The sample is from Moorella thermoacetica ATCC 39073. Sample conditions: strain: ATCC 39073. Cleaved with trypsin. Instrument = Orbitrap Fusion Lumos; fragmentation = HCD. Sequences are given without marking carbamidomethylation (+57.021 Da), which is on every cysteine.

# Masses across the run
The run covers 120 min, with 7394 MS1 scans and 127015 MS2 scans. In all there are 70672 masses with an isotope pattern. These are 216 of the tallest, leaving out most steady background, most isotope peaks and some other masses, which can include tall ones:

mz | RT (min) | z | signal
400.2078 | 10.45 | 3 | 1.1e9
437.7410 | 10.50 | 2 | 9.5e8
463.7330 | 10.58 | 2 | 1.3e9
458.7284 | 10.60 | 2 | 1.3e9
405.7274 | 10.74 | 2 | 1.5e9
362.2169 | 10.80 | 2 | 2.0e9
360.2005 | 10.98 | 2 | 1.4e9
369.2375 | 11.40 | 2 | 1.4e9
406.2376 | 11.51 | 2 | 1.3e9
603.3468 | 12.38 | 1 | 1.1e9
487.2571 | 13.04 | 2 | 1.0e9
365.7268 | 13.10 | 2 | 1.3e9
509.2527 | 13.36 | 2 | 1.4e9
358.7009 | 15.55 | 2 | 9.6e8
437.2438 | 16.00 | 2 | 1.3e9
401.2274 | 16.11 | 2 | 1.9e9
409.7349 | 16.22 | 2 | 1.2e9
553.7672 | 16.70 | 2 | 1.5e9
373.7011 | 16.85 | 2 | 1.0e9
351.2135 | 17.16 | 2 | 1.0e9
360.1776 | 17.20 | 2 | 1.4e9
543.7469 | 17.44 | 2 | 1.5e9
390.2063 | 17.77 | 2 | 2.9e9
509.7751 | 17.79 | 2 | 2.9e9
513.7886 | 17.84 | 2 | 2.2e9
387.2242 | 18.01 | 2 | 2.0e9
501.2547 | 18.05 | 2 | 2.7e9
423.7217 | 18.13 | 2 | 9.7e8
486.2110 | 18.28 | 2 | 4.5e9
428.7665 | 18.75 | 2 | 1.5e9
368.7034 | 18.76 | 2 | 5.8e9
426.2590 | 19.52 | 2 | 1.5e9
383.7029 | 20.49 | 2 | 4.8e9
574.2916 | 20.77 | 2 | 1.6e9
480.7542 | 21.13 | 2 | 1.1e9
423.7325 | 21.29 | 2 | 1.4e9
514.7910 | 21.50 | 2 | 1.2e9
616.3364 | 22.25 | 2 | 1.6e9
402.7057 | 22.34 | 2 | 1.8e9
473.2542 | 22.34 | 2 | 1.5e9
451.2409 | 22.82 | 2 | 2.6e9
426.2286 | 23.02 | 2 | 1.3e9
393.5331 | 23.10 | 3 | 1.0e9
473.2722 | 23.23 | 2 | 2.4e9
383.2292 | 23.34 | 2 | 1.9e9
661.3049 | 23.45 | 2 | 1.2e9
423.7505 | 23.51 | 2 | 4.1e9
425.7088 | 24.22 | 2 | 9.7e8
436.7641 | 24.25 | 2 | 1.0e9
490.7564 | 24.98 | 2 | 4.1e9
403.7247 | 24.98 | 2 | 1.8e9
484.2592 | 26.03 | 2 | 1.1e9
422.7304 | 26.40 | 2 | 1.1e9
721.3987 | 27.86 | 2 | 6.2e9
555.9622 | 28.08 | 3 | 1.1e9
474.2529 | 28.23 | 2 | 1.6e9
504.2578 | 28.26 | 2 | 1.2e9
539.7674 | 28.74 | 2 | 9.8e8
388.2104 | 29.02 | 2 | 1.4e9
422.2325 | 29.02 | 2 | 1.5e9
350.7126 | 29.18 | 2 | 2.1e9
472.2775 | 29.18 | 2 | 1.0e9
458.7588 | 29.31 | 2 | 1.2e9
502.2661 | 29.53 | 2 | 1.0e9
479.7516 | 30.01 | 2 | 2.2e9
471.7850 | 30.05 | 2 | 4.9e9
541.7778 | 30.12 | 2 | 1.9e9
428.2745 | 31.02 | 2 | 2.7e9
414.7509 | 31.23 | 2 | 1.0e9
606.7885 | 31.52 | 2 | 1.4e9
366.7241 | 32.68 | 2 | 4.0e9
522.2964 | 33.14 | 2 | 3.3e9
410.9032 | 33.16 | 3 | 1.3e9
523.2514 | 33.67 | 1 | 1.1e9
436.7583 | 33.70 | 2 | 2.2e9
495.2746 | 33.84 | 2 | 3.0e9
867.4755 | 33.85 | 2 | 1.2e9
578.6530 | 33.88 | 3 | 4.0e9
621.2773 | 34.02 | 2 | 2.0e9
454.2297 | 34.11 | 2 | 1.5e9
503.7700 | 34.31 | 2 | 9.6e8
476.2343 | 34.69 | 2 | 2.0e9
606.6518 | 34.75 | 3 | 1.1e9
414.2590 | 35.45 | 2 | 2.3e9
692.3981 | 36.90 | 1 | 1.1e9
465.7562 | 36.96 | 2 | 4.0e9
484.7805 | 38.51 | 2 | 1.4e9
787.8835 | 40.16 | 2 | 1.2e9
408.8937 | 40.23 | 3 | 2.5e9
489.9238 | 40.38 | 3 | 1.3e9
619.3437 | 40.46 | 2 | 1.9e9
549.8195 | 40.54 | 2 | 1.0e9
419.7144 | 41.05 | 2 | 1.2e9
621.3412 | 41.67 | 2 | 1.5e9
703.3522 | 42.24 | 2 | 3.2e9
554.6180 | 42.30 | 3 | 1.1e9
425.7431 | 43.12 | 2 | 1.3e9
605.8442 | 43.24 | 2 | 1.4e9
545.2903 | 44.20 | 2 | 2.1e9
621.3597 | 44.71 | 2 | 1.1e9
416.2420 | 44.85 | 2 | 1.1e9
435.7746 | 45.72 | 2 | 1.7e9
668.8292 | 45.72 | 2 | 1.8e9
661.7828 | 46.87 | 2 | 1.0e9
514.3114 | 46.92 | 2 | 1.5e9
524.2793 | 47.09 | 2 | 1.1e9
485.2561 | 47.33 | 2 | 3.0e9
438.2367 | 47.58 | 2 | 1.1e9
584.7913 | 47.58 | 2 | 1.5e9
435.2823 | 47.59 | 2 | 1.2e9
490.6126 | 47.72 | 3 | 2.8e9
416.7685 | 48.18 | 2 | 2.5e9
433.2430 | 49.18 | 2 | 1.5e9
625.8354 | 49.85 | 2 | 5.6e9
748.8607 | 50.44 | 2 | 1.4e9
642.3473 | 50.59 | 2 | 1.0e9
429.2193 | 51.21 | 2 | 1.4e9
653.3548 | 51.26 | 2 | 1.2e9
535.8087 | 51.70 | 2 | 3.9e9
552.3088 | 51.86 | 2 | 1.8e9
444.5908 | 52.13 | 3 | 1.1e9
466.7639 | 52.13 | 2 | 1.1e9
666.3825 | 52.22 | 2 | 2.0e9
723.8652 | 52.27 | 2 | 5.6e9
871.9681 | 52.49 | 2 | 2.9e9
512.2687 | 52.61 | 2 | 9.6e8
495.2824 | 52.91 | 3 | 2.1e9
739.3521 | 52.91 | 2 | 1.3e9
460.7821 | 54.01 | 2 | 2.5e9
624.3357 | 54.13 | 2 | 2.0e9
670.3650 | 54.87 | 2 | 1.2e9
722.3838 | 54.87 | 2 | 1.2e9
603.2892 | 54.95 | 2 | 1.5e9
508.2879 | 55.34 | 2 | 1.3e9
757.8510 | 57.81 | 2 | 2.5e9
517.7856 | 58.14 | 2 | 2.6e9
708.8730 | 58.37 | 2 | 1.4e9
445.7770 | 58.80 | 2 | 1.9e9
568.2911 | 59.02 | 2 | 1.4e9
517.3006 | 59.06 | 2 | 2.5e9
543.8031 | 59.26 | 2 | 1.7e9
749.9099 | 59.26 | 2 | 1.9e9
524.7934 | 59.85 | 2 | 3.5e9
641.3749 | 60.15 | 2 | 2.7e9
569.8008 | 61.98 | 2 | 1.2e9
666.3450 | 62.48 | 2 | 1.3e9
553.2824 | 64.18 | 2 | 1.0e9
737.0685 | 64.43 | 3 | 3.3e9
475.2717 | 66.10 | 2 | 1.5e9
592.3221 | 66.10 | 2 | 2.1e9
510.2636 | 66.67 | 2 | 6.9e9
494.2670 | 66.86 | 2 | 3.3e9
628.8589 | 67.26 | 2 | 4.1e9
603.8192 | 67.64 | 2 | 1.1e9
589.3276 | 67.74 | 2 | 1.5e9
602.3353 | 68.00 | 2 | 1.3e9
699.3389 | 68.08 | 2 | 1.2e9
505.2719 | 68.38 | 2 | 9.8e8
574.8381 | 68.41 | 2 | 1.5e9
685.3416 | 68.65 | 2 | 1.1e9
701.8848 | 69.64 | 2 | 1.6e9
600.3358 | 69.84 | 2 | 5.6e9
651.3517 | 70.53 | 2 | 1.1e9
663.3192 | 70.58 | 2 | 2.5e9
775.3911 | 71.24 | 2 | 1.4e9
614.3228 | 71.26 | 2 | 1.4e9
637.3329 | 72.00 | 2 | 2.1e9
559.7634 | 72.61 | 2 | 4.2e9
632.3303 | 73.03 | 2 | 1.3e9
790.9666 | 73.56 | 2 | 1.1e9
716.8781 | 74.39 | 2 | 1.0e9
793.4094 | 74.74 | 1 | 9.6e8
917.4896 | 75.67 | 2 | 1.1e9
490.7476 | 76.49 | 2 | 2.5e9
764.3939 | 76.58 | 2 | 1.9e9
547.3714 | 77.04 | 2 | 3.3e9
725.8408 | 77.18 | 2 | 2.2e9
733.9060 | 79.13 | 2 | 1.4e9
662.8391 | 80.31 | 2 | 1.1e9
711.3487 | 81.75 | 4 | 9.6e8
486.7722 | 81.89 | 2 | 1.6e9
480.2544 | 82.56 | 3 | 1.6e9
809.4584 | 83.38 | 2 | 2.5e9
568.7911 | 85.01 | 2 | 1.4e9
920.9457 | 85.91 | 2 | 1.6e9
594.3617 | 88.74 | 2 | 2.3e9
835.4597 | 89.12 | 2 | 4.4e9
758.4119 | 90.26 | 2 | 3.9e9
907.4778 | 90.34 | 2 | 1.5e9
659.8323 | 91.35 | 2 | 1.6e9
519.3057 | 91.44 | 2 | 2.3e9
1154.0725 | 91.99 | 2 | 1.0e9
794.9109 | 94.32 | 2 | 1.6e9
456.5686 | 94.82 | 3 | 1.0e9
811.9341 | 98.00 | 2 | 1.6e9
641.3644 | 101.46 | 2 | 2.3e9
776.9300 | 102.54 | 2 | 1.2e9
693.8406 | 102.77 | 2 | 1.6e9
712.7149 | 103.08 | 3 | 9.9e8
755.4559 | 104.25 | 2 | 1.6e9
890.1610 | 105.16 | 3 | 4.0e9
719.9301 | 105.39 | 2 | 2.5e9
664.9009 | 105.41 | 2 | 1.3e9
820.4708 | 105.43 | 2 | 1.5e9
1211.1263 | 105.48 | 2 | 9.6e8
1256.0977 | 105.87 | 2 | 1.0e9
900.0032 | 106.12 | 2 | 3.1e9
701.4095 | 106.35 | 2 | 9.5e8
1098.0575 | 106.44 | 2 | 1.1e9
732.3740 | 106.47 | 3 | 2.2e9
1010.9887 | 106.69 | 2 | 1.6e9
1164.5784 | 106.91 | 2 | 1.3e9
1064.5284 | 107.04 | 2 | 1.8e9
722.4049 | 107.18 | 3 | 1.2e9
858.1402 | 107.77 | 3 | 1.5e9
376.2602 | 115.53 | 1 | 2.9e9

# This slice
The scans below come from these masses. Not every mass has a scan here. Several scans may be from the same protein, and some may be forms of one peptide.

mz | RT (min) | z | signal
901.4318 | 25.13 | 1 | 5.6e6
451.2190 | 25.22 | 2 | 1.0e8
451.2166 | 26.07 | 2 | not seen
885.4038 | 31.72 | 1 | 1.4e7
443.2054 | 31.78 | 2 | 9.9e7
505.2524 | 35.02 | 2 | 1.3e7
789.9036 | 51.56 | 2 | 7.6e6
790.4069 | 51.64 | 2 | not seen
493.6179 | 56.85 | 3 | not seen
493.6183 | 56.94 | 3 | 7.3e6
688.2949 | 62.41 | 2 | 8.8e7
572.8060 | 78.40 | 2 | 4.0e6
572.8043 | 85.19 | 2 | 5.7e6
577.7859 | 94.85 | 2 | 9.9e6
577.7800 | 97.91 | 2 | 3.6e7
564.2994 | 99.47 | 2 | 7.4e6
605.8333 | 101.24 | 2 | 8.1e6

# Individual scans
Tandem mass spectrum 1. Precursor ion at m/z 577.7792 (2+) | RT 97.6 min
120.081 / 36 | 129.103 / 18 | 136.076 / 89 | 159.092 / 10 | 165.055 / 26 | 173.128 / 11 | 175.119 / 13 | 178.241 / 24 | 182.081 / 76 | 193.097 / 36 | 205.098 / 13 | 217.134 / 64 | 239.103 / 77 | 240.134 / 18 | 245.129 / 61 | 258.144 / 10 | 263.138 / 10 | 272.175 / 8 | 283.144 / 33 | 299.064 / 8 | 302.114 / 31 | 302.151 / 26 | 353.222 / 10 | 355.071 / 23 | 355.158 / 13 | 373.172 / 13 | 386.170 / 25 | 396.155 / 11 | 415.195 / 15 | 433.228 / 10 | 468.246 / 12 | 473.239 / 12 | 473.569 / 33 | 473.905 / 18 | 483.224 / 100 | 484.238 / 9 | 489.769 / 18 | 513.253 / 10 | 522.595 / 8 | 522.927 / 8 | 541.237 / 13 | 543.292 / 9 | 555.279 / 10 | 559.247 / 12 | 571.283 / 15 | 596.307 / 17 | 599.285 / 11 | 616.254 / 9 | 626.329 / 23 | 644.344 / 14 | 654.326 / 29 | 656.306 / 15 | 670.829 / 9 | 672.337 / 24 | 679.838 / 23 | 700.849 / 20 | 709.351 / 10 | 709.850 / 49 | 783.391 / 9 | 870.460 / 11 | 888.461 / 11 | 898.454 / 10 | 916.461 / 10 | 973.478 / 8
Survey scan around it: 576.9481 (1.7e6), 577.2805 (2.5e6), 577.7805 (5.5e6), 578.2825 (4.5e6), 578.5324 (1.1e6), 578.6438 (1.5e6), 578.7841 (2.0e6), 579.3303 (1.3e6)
Best match: EKDWLPFGY (99%)
Labelled peaks: 483.224 = y4+ | 136.076 = imm(Y) | 239.103 = y2+ | 182.081 = y1+ | 217.134 = int PF-CO | 245.129 = int PF | 120.081 = imm(F) | 302.114 = int DW | 654.326 = b5-H2O+ | 302.151 = int PFG | 386.170 = y3+ | 672.337 = b5+ | 240.134 = b2-H2O+ | 596.307 = y5+ | 415.195 = int DWL | 644.344 = a5+ | 541.237 = b4-H2O+ | 355.158 = b3-H2O+ | 373.172 = b3+ | 205.098 = int FG | 559.247 = b4+ | 888.461 = a7+ | 916.461 = b7+ | 898.454 = b7-H2O+ | 258.144 = b2+ | 159.092 = imm(W) | 513.253 = y8++ | 543.292 = int KDWL | 973.478 = b8+

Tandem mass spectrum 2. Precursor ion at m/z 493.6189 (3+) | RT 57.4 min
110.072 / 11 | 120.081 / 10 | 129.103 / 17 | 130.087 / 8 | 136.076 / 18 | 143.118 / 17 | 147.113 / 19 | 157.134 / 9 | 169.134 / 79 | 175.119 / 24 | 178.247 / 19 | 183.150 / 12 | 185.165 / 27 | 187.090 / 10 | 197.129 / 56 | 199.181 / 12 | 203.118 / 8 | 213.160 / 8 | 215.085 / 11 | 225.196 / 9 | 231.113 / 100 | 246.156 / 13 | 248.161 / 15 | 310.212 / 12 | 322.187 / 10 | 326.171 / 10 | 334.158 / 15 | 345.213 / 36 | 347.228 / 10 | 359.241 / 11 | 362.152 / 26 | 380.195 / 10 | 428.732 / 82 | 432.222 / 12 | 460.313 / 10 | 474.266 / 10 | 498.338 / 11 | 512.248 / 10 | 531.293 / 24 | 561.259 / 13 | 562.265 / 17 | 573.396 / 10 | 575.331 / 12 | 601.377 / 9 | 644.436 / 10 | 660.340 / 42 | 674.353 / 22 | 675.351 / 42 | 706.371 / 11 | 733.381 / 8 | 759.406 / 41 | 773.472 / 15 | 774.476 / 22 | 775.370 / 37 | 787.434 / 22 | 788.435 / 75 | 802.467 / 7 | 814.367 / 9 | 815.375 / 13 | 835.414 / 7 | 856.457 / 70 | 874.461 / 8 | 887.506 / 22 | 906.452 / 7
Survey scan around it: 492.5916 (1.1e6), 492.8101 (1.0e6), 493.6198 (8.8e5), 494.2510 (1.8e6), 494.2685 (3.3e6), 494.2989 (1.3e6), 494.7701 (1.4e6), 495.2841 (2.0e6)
Best match: LAHPVGMEALIVTK (90%)
Labelled peaks: 147.113 = y1+ | 129.103 = y1-H2O+ | 248.161 = y2+ | 773.472 = y7+ | 575.331 = b6+ | 110.072 = imm(H) | 706.371 = b7+ | 460.313 = y4+ | 322.187 = b3+ | 573.396 = y5+ | 644.436 = y6+ | 347.228 = y3+ | 157.134 = a2+ | 130.087 = y1-NH3+ | 906.452 = b9+ | 835.414 = b8+

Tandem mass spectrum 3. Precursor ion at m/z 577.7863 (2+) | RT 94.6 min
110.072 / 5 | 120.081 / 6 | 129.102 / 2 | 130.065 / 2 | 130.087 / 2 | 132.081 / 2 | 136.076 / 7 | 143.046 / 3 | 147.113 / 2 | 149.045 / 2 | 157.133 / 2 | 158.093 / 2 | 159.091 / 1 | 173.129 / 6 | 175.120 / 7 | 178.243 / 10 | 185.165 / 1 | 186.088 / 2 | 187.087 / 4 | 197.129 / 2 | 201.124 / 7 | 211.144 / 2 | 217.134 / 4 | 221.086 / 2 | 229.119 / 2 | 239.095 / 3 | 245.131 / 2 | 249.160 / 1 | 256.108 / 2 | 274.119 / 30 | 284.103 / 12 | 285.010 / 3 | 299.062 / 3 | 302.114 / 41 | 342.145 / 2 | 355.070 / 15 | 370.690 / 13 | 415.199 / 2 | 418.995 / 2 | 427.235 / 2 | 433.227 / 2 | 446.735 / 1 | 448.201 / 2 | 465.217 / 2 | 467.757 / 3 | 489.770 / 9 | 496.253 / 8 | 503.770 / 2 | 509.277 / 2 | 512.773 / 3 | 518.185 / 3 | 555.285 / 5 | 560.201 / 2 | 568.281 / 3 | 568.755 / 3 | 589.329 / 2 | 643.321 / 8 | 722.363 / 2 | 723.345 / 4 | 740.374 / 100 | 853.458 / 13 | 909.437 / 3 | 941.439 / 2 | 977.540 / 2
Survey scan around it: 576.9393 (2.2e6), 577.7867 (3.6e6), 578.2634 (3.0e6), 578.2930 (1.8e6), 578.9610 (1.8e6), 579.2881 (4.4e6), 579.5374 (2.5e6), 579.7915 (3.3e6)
Best match: DWLPFGYTR (99%)
Labelled peaks: 740.374 = y6+ | 302.114 = b2+ | 274.119 = a2+ | 370.690 = y6++ | 853.458 = y7+ | 284.103 = b2-H2O+ | 496.253 = y4+ | 643.321 = y5+ | 175.120 = y1+ | 136.076 = imm(Y) | 120.081 = imm(F) | 217.134 = int PF-CO | 723.345 = y6-NH3+ | 415.199 = b3+ | 211.144 = int LP | 245.131 = int PF | 722.363 = y6-H2O+ | 158.093 = y1-NH3+ | 465.217 = int PFGY | 427.235 = y7++ | 159.091 = imm(W)

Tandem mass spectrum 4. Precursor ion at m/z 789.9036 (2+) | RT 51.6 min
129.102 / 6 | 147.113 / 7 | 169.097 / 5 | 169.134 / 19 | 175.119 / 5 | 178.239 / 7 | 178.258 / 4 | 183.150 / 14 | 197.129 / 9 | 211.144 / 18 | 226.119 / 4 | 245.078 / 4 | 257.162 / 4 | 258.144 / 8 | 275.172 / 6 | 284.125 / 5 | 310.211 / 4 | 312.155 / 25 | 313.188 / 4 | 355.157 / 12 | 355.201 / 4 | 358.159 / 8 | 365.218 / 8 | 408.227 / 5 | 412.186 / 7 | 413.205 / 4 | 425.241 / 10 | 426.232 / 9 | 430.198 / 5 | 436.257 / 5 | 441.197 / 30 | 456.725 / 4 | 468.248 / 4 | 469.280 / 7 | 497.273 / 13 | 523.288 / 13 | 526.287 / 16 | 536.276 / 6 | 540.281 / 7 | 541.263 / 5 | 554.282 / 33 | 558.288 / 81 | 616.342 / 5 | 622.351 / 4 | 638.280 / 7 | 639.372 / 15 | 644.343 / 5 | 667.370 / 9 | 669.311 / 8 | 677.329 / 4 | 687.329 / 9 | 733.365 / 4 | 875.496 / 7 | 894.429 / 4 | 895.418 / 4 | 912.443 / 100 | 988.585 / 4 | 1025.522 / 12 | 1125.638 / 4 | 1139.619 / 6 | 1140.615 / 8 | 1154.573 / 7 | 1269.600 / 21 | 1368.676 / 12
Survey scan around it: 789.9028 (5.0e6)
Best match: LPVDELPQEPGEQK (99%)
Labelled peaks: 912.443 = y8+ | 558.288 = y5+ | 554.282 = b5+ | 441.197 = int PVDE | 312.155 = int PVD | 1269.600 = y11+ | 169.134 = int PV-CO | 211.144 = b2+ | 526.287 = a5+ | 639.372 = a6+ | 183.150 = a2+ | 1025.522 = y9+ | 1368.676 = y12+ | 425.241 = b4+ | 687.329 = y6+ | 197.129 = int PV | 667.370 = b6+ | 258.144 = y2-NH3+ | 358.159 = int DEL | 638.280 = int PQEPGE | 412.186 = int QEPG | 540.281 = y5-H2O+ | 147.113 = y1+ | 1154.573 = y10+ | 129.102 = y1-H2O+ | 536.276 = b5-H2O+ | 275.172 = y2+ | 541.263 = y5-NH3+ | 284.125 = int EPG | 468.248 = int ELPQ | 894.429 = y8-H2O+ | 257.162 = y2-H2O+ | 733.365 = y13++ | 226.119 = int PQ | 245.078 = int DE | 310.211 = b3+ | 895.418 = y8-NH3+ | 456.725 = y8++

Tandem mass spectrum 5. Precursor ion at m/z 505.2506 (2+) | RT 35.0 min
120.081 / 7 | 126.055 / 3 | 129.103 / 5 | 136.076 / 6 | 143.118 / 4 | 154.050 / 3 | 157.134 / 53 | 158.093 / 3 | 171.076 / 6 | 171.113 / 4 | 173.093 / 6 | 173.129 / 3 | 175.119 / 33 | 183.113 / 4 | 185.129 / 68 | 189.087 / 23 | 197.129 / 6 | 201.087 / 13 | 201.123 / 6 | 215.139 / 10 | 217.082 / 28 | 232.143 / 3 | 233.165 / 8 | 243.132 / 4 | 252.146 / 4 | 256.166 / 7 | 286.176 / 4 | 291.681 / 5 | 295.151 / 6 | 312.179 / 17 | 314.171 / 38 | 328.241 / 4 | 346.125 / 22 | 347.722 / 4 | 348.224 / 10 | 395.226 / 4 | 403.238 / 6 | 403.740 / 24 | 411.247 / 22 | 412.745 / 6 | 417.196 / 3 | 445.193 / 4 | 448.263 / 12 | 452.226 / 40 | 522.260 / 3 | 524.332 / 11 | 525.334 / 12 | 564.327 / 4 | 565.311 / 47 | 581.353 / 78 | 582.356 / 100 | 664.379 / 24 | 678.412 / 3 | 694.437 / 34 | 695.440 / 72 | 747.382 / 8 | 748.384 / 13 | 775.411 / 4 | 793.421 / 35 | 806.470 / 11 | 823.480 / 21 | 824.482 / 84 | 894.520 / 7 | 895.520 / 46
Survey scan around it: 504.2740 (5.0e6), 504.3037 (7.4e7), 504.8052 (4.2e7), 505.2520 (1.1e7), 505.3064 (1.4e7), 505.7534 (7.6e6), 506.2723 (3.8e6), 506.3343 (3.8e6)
Best match: SEEVLGYGR (99%)
Labelled peaks: 565.311 = y5+ | 452.226 = y4+ | 793.421 = y7+ | 175.119 = y1+ | 217.082 = b2+ | 664.379 = y6+ | 189.087 = a2+ | 346.125 = b3+ | 136.076 = imm(Y) | 775.411 = y7-H2O+ | 445.193 = b4+ | 158.093 = y1-NH3+ | 417.196 = a4+ | 232.143 = y2+
Probable co-eluting peptide: LAELGLVHR/2 at m/z 504.30, with 185.129 = b2+ | 312.179 = y2+ | 314.171 = b3+ | 411.247 = y3+ | 524.332 = y4+ | 581.353 = y5+ | 694.437 = y6+ | 823.480 = y7+ | 894.520 = y8+

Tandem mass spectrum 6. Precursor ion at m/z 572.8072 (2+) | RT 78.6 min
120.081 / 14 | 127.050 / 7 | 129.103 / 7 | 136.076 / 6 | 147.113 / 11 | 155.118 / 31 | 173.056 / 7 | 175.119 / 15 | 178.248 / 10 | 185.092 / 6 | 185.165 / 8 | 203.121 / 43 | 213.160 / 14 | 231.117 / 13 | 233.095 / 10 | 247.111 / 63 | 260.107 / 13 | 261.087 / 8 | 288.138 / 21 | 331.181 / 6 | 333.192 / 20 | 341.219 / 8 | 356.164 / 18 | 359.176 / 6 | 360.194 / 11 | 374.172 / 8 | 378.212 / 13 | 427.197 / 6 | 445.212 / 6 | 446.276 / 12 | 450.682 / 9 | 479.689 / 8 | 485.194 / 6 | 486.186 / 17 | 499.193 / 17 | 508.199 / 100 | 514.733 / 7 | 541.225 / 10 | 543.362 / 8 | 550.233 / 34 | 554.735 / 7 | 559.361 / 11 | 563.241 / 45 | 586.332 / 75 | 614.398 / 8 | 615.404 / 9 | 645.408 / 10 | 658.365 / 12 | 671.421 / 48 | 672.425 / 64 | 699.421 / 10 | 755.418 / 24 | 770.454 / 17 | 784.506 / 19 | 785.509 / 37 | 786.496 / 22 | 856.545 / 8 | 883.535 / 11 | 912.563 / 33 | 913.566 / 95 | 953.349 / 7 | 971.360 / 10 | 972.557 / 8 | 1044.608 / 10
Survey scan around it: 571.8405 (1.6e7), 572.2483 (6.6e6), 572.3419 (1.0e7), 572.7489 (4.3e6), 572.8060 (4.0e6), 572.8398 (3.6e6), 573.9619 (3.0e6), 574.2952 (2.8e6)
Best match: GDGENLLLWK (90%)
Labelled peaks: 786.496 = y6+ | 333.192 = y2+ | 446.276 = y3+ | 147.113 = y1+ | 559.361 = y4+ | 972.557 = y8+ | 173.056 = b2+ | 129.103 = y1-H2O+
Probable co-eluting peptide: VMGALGAALLAR/2 at m/z 571.84, with 175.119 = y1+ | 231.117 = b2+ | 288.138 = b3+ | 359.176 = b4+ | 543.362 = y5+ | 614.398 = y6+ | 671.421 = y7+ | 784.506 = y8+ | 912.563 = y10+

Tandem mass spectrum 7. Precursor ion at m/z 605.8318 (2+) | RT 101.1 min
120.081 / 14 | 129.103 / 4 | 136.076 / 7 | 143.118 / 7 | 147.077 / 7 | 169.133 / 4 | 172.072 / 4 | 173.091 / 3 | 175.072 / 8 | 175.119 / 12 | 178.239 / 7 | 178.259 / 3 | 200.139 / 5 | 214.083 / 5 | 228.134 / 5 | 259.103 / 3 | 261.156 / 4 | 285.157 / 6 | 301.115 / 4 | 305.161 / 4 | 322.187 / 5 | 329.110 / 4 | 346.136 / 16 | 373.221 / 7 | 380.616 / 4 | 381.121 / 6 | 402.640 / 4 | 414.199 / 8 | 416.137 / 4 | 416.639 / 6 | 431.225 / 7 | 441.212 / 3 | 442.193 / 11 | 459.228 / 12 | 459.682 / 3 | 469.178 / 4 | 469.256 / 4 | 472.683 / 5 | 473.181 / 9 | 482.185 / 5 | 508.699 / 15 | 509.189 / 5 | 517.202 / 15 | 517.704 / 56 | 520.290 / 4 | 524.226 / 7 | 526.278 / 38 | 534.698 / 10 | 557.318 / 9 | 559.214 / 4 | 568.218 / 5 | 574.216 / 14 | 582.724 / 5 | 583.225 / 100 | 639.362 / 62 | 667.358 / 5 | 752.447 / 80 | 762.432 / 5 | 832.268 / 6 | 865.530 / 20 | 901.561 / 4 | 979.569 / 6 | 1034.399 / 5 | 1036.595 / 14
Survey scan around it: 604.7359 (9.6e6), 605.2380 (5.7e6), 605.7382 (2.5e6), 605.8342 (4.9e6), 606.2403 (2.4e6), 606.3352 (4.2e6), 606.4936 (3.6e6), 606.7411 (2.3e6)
Best match: SSGNIILGFFR (99%)
Labelled peaks: 752.447 = y6+ | 639.362 = y5+ | 526.278 = y4+ | 865.530 = y7+ | 346.136 = b4+ | 120.081 = imm(F) | 1036.595 = y9+ | 175.119 = y1+ | 442.193 = b5-NH3+ | 175.072 = b2+ | 147.077 = a2+ | 285.157 = int GNI | 979.569 = y8+ | 228.134 = int NI | 214.083 = b3-H2O+ | 200.139 = int NI-CO | 322.187 = y2+ | 305.161 = y2-NH3+ | 329.110 = b4-NH3+ | 469.256 = y3+ | 172.072 = int GN | 441.212 = b5-H2O+ | 259.103 = int SGN

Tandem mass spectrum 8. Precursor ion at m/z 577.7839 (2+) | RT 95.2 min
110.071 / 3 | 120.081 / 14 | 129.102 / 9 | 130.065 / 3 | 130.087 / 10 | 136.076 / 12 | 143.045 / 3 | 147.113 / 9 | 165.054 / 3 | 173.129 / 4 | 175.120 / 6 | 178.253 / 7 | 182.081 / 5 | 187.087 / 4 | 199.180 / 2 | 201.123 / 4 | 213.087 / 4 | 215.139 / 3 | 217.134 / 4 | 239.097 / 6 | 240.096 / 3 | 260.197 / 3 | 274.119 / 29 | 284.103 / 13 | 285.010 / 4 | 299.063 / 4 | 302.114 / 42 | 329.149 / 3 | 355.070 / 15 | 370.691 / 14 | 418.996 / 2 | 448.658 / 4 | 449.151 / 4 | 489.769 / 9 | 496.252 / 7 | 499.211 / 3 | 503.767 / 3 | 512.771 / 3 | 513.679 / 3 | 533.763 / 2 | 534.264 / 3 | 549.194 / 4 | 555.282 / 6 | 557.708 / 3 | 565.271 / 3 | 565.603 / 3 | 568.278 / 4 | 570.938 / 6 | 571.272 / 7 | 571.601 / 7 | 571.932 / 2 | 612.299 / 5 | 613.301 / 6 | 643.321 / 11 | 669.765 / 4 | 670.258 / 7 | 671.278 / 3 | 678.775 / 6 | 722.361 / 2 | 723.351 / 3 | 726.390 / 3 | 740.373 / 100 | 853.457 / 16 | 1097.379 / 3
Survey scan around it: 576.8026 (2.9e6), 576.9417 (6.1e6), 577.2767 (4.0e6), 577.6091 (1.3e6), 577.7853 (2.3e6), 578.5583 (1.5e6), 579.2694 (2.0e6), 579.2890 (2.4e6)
The same precursor as scan 3. The peaks in common include that scan's b2+, y1+, y4+, y5+, y6+, y6++ and y7+.
Best match: DWLPFGYTR (99%)
Labelled peaks: 740.373 = y6+ | 302.114 = b2+ | 274.119 = a2+ | 853.457 = y7+ | 120.081 = imm(F) | 370.691 = y6++ | 284.103 = b2-H2O+ | 136.076 = imm(Y) | 643.321 = y5+ | 496.252 = y4+ | 175.120 = y1+ | 723.351 = y6-NH3+ | 722.361 = y6-H2O+

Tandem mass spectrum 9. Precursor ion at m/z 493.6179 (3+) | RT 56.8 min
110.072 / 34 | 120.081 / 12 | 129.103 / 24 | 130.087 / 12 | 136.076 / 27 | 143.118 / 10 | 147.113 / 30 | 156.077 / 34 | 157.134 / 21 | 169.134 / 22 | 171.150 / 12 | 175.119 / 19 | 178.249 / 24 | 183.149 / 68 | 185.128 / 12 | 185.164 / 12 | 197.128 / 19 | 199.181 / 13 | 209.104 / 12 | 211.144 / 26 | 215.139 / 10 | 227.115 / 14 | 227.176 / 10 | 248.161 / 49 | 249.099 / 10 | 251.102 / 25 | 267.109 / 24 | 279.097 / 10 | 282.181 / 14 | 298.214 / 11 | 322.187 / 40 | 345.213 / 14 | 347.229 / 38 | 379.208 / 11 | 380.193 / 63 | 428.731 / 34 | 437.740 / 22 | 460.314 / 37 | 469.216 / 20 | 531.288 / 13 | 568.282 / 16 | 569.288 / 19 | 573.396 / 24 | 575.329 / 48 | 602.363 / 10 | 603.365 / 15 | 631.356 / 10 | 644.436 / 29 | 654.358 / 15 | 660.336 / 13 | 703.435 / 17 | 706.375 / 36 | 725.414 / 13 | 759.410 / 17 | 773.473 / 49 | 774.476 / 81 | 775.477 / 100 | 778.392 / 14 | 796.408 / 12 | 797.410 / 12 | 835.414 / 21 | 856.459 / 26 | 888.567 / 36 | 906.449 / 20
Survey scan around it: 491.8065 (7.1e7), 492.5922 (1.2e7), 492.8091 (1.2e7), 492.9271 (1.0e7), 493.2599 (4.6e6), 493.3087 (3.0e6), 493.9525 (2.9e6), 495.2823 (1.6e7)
The same precursor as scan 2. Recurring here: scan 2's b9+, y1+, y2+, y3+, y4+, y5+, y6+ and y7+.
Best match: LAHPVGMEALIVTK (99%)
Labelled peaks: 248.161 = y2+ | 773.473 = y7+ | 575.329 = b6+ | 322.187 = b3+ | 347.229 = y3+ | 460.314 = y4+ | 706.375 = b7+ | 110.072 = imm(H) | 147.113 = y1+ | 644.436 = y6+ | 573.396 = y5+ | 129.103 = y1-H2O+ | 835.414 = b8+ | 157.134 = a2+ | 906.449 = b9+ | 130.087 = y1-NH3+ | 185.128 = b2+ | 298.214 = int ALI

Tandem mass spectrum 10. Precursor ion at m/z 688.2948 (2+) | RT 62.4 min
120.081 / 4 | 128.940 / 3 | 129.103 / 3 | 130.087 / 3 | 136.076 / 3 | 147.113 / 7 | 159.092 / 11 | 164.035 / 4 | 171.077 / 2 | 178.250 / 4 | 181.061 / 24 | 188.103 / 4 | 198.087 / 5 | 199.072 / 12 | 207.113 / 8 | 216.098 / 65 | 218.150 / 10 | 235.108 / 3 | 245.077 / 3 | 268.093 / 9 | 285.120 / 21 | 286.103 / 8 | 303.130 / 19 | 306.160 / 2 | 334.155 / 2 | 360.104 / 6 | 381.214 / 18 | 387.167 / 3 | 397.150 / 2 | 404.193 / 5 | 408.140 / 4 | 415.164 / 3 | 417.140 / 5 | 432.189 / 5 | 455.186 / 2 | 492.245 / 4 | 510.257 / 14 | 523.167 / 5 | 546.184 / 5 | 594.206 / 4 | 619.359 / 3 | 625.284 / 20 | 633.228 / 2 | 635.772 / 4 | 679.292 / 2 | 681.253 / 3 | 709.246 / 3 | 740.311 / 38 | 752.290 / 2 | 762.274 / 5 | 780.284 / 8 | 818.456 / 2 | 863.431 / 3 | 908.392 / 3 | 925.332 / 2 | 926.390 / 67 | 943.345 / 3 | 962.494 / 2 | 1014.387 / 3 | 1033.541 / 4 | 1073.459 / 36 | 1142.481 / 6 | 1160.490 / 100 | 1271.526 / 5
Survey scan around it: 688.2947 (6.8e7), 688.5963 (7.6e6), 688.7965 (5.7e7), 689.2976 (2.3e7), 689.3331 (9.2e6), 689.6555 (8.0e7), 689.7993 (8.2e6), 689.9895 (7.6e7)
Best match: SQSFWDDEYAK (99%)
Labelled peaks: 1160.490 = y9+ | 926.390 = y7+ | 216.098 = b2+ | 740.311 = y6+ | 1073.459 = y8+ | 285.120 = b3-H2O+ | 625.284 = y5+ | 303.130 = b3+ | 381.214 = y3+ | 510.257 = y4+ | 199.072 = b2-NH3+ | 159.092 = imm(W) | 218.150 = y2+ | 286.103 = b3-NH3+ | 207.113 = int SF-CO | 147.113 = y1+ | 360.104 = int DDE | 1142.481 = y9-H2O+ | 1271.526 = y10-NH3+ | 432.189 = b4-H2O+ | 546.184 = int WDDE | 417.140 = int WDD | 523.167 = int DDEY | 198.087 = b2-H2O+ | 635.772 = y10-H2O++ | 120.081 = imm(F) | 492.245 = y4-H2O+ | 188.103 = a2+ | 408.140 = int DEY | 129.103 = y1-H2O+ | 130.087 = y1-NH3+ | 235.108 = int SF | 245.077 = int DE | 136.076 = imm(Y) | 455.186 = y7-NH3++ | 334.155 = int FW | 679.292 = p-H2O++
Probable co-eluting peptide: IAATHAGLTVGEDGASHQAVEDVTLMR/4 at m/z 688.10, with 306.160 = y2+ | 619.359 = y5+ | 863.431 = y7+ | 962.494 = y8+ | 1033.541 = y9+

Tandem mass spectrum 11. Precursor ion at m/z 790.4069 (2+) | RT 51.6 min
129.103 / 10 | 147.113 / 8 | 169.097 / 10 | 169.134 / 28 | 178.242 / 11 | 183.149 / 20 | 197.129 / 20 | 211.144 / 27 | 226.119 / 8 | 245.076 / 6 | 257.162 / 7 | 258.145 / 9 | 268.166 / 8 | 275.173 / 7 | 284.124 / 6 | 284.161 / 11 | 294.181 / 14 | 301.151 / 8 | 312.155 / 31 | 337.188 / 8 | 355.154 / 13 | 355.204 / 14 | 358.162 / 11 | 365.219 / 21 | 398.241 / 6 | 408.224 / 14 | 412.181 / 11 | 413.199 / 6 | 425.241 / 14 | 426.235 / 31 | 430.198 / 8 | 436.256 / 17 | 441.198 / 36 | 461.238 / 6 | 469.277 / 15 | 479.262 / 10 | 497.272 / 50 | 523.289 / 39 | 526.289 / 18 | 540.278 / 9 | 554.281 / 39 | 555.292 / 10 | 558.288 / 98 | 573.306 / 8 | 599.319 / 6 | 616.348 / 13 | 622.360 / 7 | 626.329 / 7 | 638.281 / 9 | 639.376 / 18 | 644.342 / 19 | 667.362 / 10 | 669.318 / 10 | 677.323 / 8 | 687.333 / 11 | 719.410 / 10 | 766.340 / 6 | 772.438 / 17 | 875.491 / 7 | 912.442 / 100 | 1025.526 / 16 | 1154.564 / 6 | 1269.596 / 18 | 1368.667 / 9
Best match: LPVDELPQEPGEQK at M+1 (99%)
Labelled peaks: 912.442 = y8+ | 558.288 = y5+ | 554.281 = b5+ | 441.198 = int PVDE | 312.155 = int PVD | 211.144 = b2+ | 183.149 = a2+ | 1269.596 = y11+ | 526.289 = a5+ | 639.376 = a6+ | 1025.526 = y9+ | 425.241 = b4+ | 358.162 = int DEL | 412.181 = int QEPG | 687.333 = y6+ | 667.362 = b6+ | 669.318 = y6-H2O+ | 129.103 = y1-H2O+ | 258.145 = y2-NH3+ | 540.278 = y5-H2O+ | 1368.667 = y12+ | 638.281 = int PQEPGE | 147.113 = y1+ | 275.173 = y2+ | 257.162 = y2-H2O+ | 461.238 = y4+ | 1154.564 = y10+ | 284.124 = int EPG

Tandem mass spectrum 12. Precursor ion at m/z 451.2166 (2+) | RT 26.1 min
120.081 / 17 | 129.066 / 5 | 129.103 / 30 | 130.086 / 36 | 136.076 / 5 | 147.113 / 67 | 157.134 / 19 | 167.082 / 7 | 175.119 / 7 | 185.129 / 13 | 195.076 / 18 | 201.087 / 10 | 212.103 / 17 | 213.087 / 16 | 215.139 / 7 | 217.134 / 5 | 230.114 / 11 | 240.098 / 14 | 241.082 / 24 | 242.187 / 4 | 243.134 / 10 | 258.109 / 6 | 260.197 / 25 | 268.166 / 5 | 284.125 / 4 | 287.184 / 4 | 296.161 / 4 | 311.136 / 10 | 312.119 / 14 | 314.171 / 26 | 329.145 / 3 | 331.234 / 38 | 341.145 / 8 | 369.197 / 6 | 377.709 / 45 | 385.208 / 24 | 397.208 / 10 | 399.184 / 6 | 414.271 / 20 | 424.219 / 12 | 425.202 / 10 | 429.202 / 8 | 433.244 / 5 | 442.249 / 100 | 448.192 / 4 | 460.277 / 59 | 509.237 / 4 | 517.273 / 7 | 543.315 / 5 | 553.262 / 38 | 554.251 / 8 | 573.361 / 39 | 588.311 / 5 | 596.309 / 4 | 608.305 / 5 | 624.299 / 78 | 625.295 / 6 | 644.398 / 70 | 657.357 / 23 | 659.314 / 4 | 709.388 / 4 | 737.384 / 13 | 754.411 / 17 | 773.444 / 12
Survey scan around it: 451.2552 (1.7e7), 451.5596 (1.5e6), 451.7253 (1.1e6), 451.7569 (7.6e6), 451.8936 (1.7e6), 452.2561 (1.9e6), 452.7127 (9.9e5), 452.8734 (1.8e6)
Best match: IEYYDAK (70%); or other (30%)
Labelled peaks: 147.113 = y1+ | 130.086 = y1-NH3+ | 129.103 = y1-H2O+ | 243.134 = b2+ | 215.139 = a2+ | 136.076 = imm(Y) | 659.314 = y5+
Probable co-eluting peptide: QEALEAIK/2 at m/z 451.25, with 258.109 = b2+ | 260.197 = y2+ | 329.145 = b3+ | 331.234 = y3+ | 460.277 = y4+ | 573.361 = y5+ | 644.398 = y6+ | 773.444 = y7+

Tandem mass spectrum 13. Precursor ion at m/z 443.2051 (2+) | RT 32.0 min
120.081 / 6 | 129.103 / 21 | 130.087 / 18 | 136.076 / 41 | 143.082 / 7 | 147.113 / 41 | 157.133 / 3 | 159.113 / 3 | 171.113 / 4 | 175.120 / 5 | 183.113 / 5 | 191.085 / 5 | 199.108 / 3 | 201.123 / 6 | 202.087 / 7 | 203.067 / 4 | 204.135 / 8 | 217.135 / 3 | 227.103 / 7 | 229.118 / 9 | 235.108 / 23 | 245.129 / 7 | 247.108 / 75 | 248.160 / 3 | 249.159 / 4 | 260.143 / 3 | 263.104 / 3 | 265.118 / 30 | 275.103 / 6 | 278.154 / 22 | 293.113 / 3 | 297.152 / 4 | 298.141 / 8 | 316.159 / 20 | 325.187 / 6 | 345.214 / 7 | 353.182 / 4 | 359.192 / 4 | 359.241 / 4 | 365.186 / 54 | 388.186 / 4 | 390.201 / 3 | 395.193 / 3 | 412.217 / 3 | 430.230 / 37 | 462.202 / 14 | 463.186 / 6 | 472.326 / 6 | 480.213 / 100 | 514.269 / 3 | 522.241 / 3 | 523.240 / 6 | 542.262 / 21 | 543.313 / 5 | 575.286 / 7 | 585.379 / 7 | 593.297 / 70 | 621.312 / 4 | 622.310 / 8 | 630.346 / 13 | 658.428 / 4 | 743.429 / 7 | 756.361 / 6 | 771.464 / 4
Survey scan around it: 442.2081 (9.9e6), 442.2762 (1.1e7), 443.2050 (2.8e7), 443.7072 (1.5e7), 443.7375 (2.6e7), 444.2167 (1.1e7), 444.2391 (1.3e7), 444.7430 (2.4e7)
Best match: EYLDSMK (98%)
Labelled peaks: 480.213 = y4+ | 593.297 = y5+ | 365.186 = y3+ | 147.113 = y1+ | 136.076 = imm(Y) | 265.118 = a2+ | 278.154 = y2+ | 129.103 = y1-H2O+ | 130.087 = y1-NH3+ | 462.202 = y4-H2O+ | 229.118 = int LD | 575.286 = y5-H2O+ | 275.103 = b2-H2O+ | 756.361 = y6+ | 463.186 = y4-NH3+ | 201.123 = int LD-CO | 203.067 = int DS | 297.152 = y5++ | 388.186 = b3-H2O+ | 260.143 = y2-H2O+ | 293.113 = b2+

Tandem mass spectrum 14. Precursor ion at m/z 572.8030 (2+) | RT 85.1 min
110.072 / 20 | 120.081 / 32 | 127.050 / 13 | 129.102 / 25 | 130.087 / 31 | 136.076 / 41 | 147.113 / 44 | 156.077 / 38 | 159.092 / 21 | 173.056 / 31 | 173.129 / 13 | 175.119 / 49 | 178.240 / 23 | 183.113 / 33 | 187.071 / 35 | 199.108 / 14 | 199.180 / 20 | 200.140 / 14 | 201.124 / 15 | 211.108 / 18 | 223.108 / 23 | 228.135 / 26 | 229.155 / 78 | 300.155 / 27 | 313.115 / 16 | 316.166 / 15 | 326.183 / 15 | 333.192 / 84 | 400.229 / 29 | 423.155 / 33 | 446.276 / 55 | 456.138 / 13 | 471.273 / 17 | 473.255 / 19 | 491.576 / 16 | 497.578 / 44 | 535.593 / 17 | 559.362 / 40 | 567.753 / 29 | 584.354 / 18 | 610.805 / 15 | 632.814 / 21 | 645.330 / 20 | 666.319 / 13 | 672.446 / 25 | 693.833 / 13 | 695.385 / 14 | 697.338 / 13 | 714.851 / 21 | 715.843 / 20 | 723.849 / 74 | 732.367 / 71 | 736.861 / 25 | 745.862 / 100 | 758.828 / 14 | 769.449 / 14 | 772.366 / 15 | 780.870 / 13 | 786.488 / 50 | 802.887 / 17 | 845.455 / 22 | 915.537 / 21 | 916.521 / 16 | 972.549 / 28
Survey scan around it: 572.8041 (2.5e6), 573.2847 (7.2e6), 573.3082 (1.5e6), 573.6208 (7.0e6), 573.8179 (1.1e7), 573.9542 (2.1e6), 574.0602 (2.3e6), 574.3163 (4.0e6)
Same precursor as scan 6, but 7 min later. Recurring here: that scan's b2+, y1+, y2+, y3+, y4+, y6+ and y8+.
Best match: GDGENLLLWK (99%)
Labelled peaks: 333.192 = y2+ | 446.276 = y3+ | 786.488 = y6+ | 147.113 = y1+ | 559.362 = y4+ | 130.087 = y1-NH3+ | 173.056 = b2+ | 972.549 = y8+ | 129.102 = y1-H2O+ | 672.446 = y5+ | 159.092 = imm(W) | 915.537 = y7+ | 316.166 = y2-NH3+ | 456.138 = b5-NH3+

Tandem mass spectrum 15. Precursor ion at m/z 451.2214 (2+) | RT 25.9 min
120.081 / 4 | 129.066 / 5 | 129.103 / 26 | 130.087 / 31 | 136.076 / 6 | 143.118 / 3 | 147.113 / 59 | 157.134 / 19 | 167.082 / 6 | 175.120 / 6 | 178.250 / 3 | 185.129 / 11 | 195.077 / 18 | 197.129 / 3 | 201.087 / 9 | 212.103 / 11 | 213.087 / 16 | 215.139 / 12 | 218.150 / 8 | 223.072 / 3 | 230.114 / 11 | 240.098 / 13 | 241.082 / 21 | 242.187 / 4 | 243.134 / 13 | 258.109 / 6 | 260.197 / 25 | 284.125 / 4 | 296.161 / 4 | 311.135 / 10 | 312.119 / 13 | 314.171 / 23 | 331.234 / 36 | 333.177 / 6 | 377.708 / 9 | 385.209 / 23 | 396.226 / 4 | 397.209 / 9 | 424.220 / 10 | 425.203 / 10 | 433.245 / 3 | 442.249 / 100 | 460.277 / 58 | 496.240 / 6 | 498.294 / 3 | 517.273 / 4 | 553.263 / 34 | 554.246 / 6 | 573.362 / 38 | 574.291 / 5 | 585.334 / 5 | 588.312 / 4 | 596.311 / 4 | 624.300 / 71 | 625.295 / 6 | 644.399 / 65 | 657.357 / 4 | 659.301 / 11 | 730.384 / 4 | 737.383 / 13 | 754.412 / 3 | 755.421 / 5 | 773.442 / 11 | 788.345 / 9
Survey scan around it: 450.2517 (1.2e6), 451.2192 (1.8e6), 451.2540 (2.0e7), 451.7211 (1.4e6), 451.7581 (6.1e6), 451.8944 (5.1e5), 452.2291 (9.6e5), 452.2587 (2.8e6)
Best match: IEYYDAK (99%)
Labelled peaks: 147.113 = y1+ | 130.087 = y1-NH3+ | 129.103 = y1-H2O+ | 243.134 = b2+ | 215.139 = a2+ | 659.301 = y5+ | 788.345 = y6+ | 218.150 = y2+ | 496.240 = y4+ | 136.076 = imm(Y) | 333.177 = y3+
Probable co-eluting peptide: QEALEAIK/2 at m/z 451.25, with 258.109 = b2+ | 260.197 = y2+ | 331.234 = y3+ | 460.277 = y4+ | 573.362 = y5+ | 644.399 = y6+ | 773.442 = y7+

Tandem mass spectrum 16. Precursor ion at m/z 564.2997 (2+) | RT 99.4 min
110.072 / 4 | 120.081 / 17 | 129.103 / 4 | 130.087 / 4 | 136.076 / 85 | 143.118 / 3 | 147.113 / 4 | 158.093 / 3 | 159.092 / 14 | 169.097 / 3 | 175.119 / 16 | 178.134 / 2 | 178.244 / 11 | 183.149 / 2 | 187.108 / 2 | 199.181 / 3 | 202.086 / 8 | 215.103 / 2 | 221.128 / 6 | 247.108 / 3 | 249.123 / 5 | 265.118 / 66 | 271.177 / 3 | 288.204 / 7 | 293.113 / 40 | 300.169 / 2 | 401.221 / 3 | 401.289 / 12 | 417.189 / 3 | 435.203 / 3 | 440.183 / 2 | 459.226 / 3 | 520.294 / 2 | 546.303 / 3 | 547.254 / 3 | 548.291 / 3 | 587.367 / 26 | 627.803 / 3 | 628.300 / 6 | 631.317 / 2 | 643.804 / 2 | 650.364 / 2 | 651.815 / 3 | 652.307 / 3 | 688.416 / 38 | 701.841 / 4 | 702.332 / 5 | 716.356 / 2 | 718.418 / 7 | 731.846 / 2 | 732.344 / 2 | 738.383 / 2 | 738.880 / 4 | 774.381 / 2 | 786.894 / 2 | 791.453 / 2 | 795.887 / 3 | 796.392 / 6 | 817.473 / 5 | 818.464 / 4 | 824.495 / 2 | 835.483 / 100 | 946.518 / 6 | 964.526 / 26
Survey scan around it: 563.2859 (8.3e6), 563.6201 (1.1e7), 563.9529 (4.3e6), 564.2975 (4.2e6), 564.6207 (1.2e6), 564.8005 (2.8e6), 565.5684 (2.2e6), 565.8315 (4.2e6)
Best match: YEFTWLIR (99%)
Labelled peaks: 835.483 = y6+ | 136.076 = imm(Y) | 265.118 = a2+ | 293.113 = b2+ | 688.416 = y5+ | 587.367 = y4+ | 964.526 = y7+ | 120.081 = imm(F) | 175.119 = y1+ | 159.092 = imm(W) | 401.289 = y3+ | 288.204 = y2+ | 946.518 = y7-H2O+ | 221.128 = int FT-CO | 249.123 = int FT | 817.473 = y6-H2O+ | 818.464 = y6-NH3+ | 548.291 = int FTWL | 417.189 = int FTW-H2O | 271.177 = y2-NH3+ | 435.203 = int FTW | 401.221 = int TWL | 158.093 = y1-NH3+ | 440.183 = b3+ | 300.169 = int WL

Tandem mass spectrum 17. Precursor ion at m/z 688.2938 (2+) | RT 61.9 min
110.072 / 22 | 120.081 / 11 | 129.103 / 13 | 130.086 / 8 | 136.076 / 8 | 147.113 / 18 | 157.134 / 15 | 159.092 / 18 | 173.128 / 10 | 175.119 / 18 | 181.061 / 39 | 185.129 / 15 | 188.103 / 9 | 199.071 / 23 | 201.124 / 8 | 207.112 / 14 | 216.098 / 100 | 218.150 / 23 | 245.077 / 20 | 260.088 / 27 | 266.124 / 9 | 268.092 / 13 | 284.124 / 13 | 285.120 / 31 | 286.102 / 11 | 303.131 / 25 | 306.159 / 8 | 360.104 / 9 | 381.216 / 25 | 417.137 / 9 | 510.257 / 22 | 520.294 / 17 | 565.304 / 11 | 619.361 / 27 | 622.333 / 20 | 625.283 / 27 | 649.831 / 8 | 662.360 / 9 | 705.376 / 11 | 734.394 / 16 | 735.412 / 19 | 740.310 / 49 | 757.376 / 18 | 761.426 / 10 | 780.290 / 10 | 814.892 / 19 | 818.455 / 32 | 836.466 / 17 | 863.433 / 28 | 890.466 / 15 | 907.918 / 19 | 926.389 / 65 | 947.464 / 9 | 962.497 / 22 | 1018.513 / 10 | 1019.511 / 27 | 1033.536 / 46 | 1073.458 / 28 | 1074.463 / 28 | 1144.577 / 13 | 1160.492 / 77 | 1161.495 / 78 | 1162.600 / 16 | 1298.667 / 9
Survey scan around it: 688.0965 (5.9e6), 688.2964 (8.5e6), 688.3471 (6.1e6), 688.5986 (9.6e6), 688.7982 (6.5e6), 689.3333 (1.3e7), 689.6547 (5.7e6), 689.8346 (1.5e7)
Same precursor as scan 10. Shared peaks include that scan's y2+, y3+, y4+, y5+, y6+, y7+, y8+ and y9+.
Best match: SQSFWDDEYAK (99%)
Labelled peaks: 216.098 = b2+ | 1161.495 = y9+ M+1 | 1160.492 = y9+ | 926.389 = y7+ | 740.310 = y6+ | 285.120 = b3-H2O+ | 1074.463 = y8+ M+1 | 1073.458 = y8+ | 625.283 = y5+ | 303.131 = b3+ | 381.216 = y3+ | 199.071 = b2-NH3+ | 218.150 = y2+ | 510.257 = y4+ | 245.077 = int DE | 159.092 = imm(W) | 147.113 = y1+ | 129.103 = y1-H2O+ | 120.081 = imm(F) | 286.102 = b3-NH3+ | 360.104 = int DDE | 188.103 = a2+ | 130.086 = y1-NH3+ | 136.076 = imm(Y) | 201.124 = y2-NH3+
Probable co-eluting peptide: IAATHAGLTVGEDGASHQAVEDVTLMR/4 at m/z 688.10, with 175.119 = y1+ | 185.129 = b2+ | 306.159 = y2+ | 520.294 = y4+ | 619.361 = y5+ | 622.333 = b7+ | 735.412 = b8+ | 836.466 = b9+ | 863.433 = y7+ | 962.497 = y8+ | 1033.536 = y9+

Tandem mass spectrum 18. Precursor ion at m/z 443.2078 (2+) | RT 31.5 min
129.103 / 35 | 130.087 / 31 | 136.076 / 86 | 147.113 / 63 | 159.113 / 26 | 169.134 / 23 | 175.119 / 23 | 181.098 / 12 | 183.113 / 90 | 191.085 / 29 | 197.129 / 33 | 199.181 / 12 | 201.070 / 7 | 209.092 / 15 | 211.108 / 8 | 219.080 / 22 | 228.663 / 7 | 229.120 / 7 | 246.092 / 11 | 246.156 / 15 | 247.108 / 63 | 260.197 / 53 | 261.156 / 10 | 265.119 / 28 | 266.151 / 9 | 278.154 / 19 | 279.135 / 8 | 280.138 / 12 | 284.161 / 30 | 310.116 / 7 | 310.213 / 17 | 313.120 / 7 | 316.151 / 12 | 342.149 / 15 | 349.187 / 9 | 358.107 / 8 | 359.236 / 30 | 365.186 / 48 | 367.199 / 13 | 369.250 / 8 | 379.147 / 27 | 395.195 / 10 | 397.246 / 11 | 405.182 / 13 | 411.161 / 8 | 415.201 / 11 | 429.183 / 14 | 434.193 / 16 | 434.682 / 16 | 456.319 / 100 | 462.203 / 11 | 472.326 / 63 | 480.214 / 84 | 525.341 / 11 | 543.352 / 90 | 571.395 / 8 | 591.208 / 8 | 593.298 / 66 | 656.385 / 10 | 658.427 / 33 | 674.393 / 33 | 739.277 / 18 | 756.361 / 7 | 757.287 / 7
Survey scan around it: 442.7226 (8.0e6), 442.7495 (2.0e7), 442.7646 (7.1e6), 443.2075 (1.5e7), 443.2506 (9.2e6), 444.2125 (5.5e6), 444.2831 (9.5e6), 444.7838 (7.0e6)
The same precursor as scan 13 and at about the same time. The peaks in common include scan 13's y1+, y2+, y3+, y4+, y5+ and y6+.
Best match: EYLDSMK (75%); or EYLDAM(ox)K (25%)
The evidence is split between these peptides.
Labelled peaks (first sequence): 136.076 = imm(Y) | 480.214 = y4+ | 593.298 = y5+ | 147.113 = y1+ | 365.186 = y3+ | 129.103 = y1-H2O+ | 130.087 = y1-NH3+ | 265.119 = a2+ | 278.154 = y2+ | 316.151 = int LDS | 462.203 = y4-H2O+ | 756.361 = y6+

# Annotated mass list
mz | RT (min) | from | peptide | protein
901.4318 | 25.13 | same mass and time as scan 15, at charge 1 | IEYYDAK | Pyridoxal-5'-phosphate-dependent enzyme, beta subunit (Q2RGZ3)
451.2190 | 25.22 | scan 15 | IEYYDAK | Pyridoxal-5'-phosphate-dependent enzyme, beta subunit (Q2RGZ3)
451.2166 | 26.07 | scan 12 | IEYYDAK (uncertain) | Pyridoxal-5'-phosphate-dependent enzyme, beta subunit (Q2RGZ3), if the peptide is right
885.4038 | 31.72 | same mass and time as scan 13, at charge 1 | EYLDSMK | Pyridoxal-5'-phosphate-dependent enzyme, beta subunit (Q2RGZ3)
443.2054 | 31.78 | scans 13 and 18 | EYLDSMK | Pyridoxal-5'-phosphate-dependent enzyme, beta subunit (Q2RGZ3)
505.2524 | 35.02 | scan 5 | SEEVLGYGR | Uncharacterized protein (Q2RL50)
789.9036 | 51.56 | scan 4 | LPVDELPQEPGEQK | Uncharacterized protein (Q2RL50)
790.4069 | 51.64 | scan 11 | LPVDELPQEPGEQK at M+1 | Uncharacterized protein (Q2RL50)
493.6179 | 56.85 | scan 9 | LAHPVGMEALIVTK | Uncharacterized protein (Q2RL50)
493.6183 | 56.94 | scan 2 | LAHPVGMEALIVTK | Uncharacterized protein (Q2RL50)
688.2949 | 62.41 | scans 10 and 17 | SQSFWDDEYAK | Pyridoxal-5'-phosphate-dependent enzyme, beta subunit (Q2RGZ3)
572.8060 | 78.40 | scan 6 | GDGENLLLWK | Uncharacterized protein (Q2RL50)
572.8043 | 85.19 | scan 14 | GDGENLLLWK | Uncharacterized protein (Q2RL50)
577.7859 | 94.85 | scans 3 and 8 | DWLPFGYTR | Pyridoxal-5'-phosphate-dependent enzyme, beta subunit (Q2RGZ3)
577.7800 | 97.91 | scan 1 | EKDWLPFGY | Pyridoxal-5'-phosphate-dependent enzyme, beta subunit (Q2RGZ3)
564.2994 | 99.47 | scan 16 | YEFTWLIR | Uncharacterized protein (Q2RL50)
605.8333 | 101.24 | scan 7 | SSGNIILGFFR | Uncharacterized protein (Q2RL50)

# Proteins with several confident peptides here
- Scans 1, 3, 8, 10, 13, 15 and 17: 5 peptides of Pyridoxal-5'-phosphate-dependent enzyme, beta subunit (Moth_2000, Q2RGZ3). These scans cover residues 412-447 of its 452 residues. Scans 12 and 18 may belong here too.
- Scans 2, 4, 5, 6, 7, 9, 11, 14 and 16: 6 peptides of Uncharacterized protein (Moth_0509, Q2RL50). These scans cover residues 20-51, 53-63 and 68-90 of its 137 residues.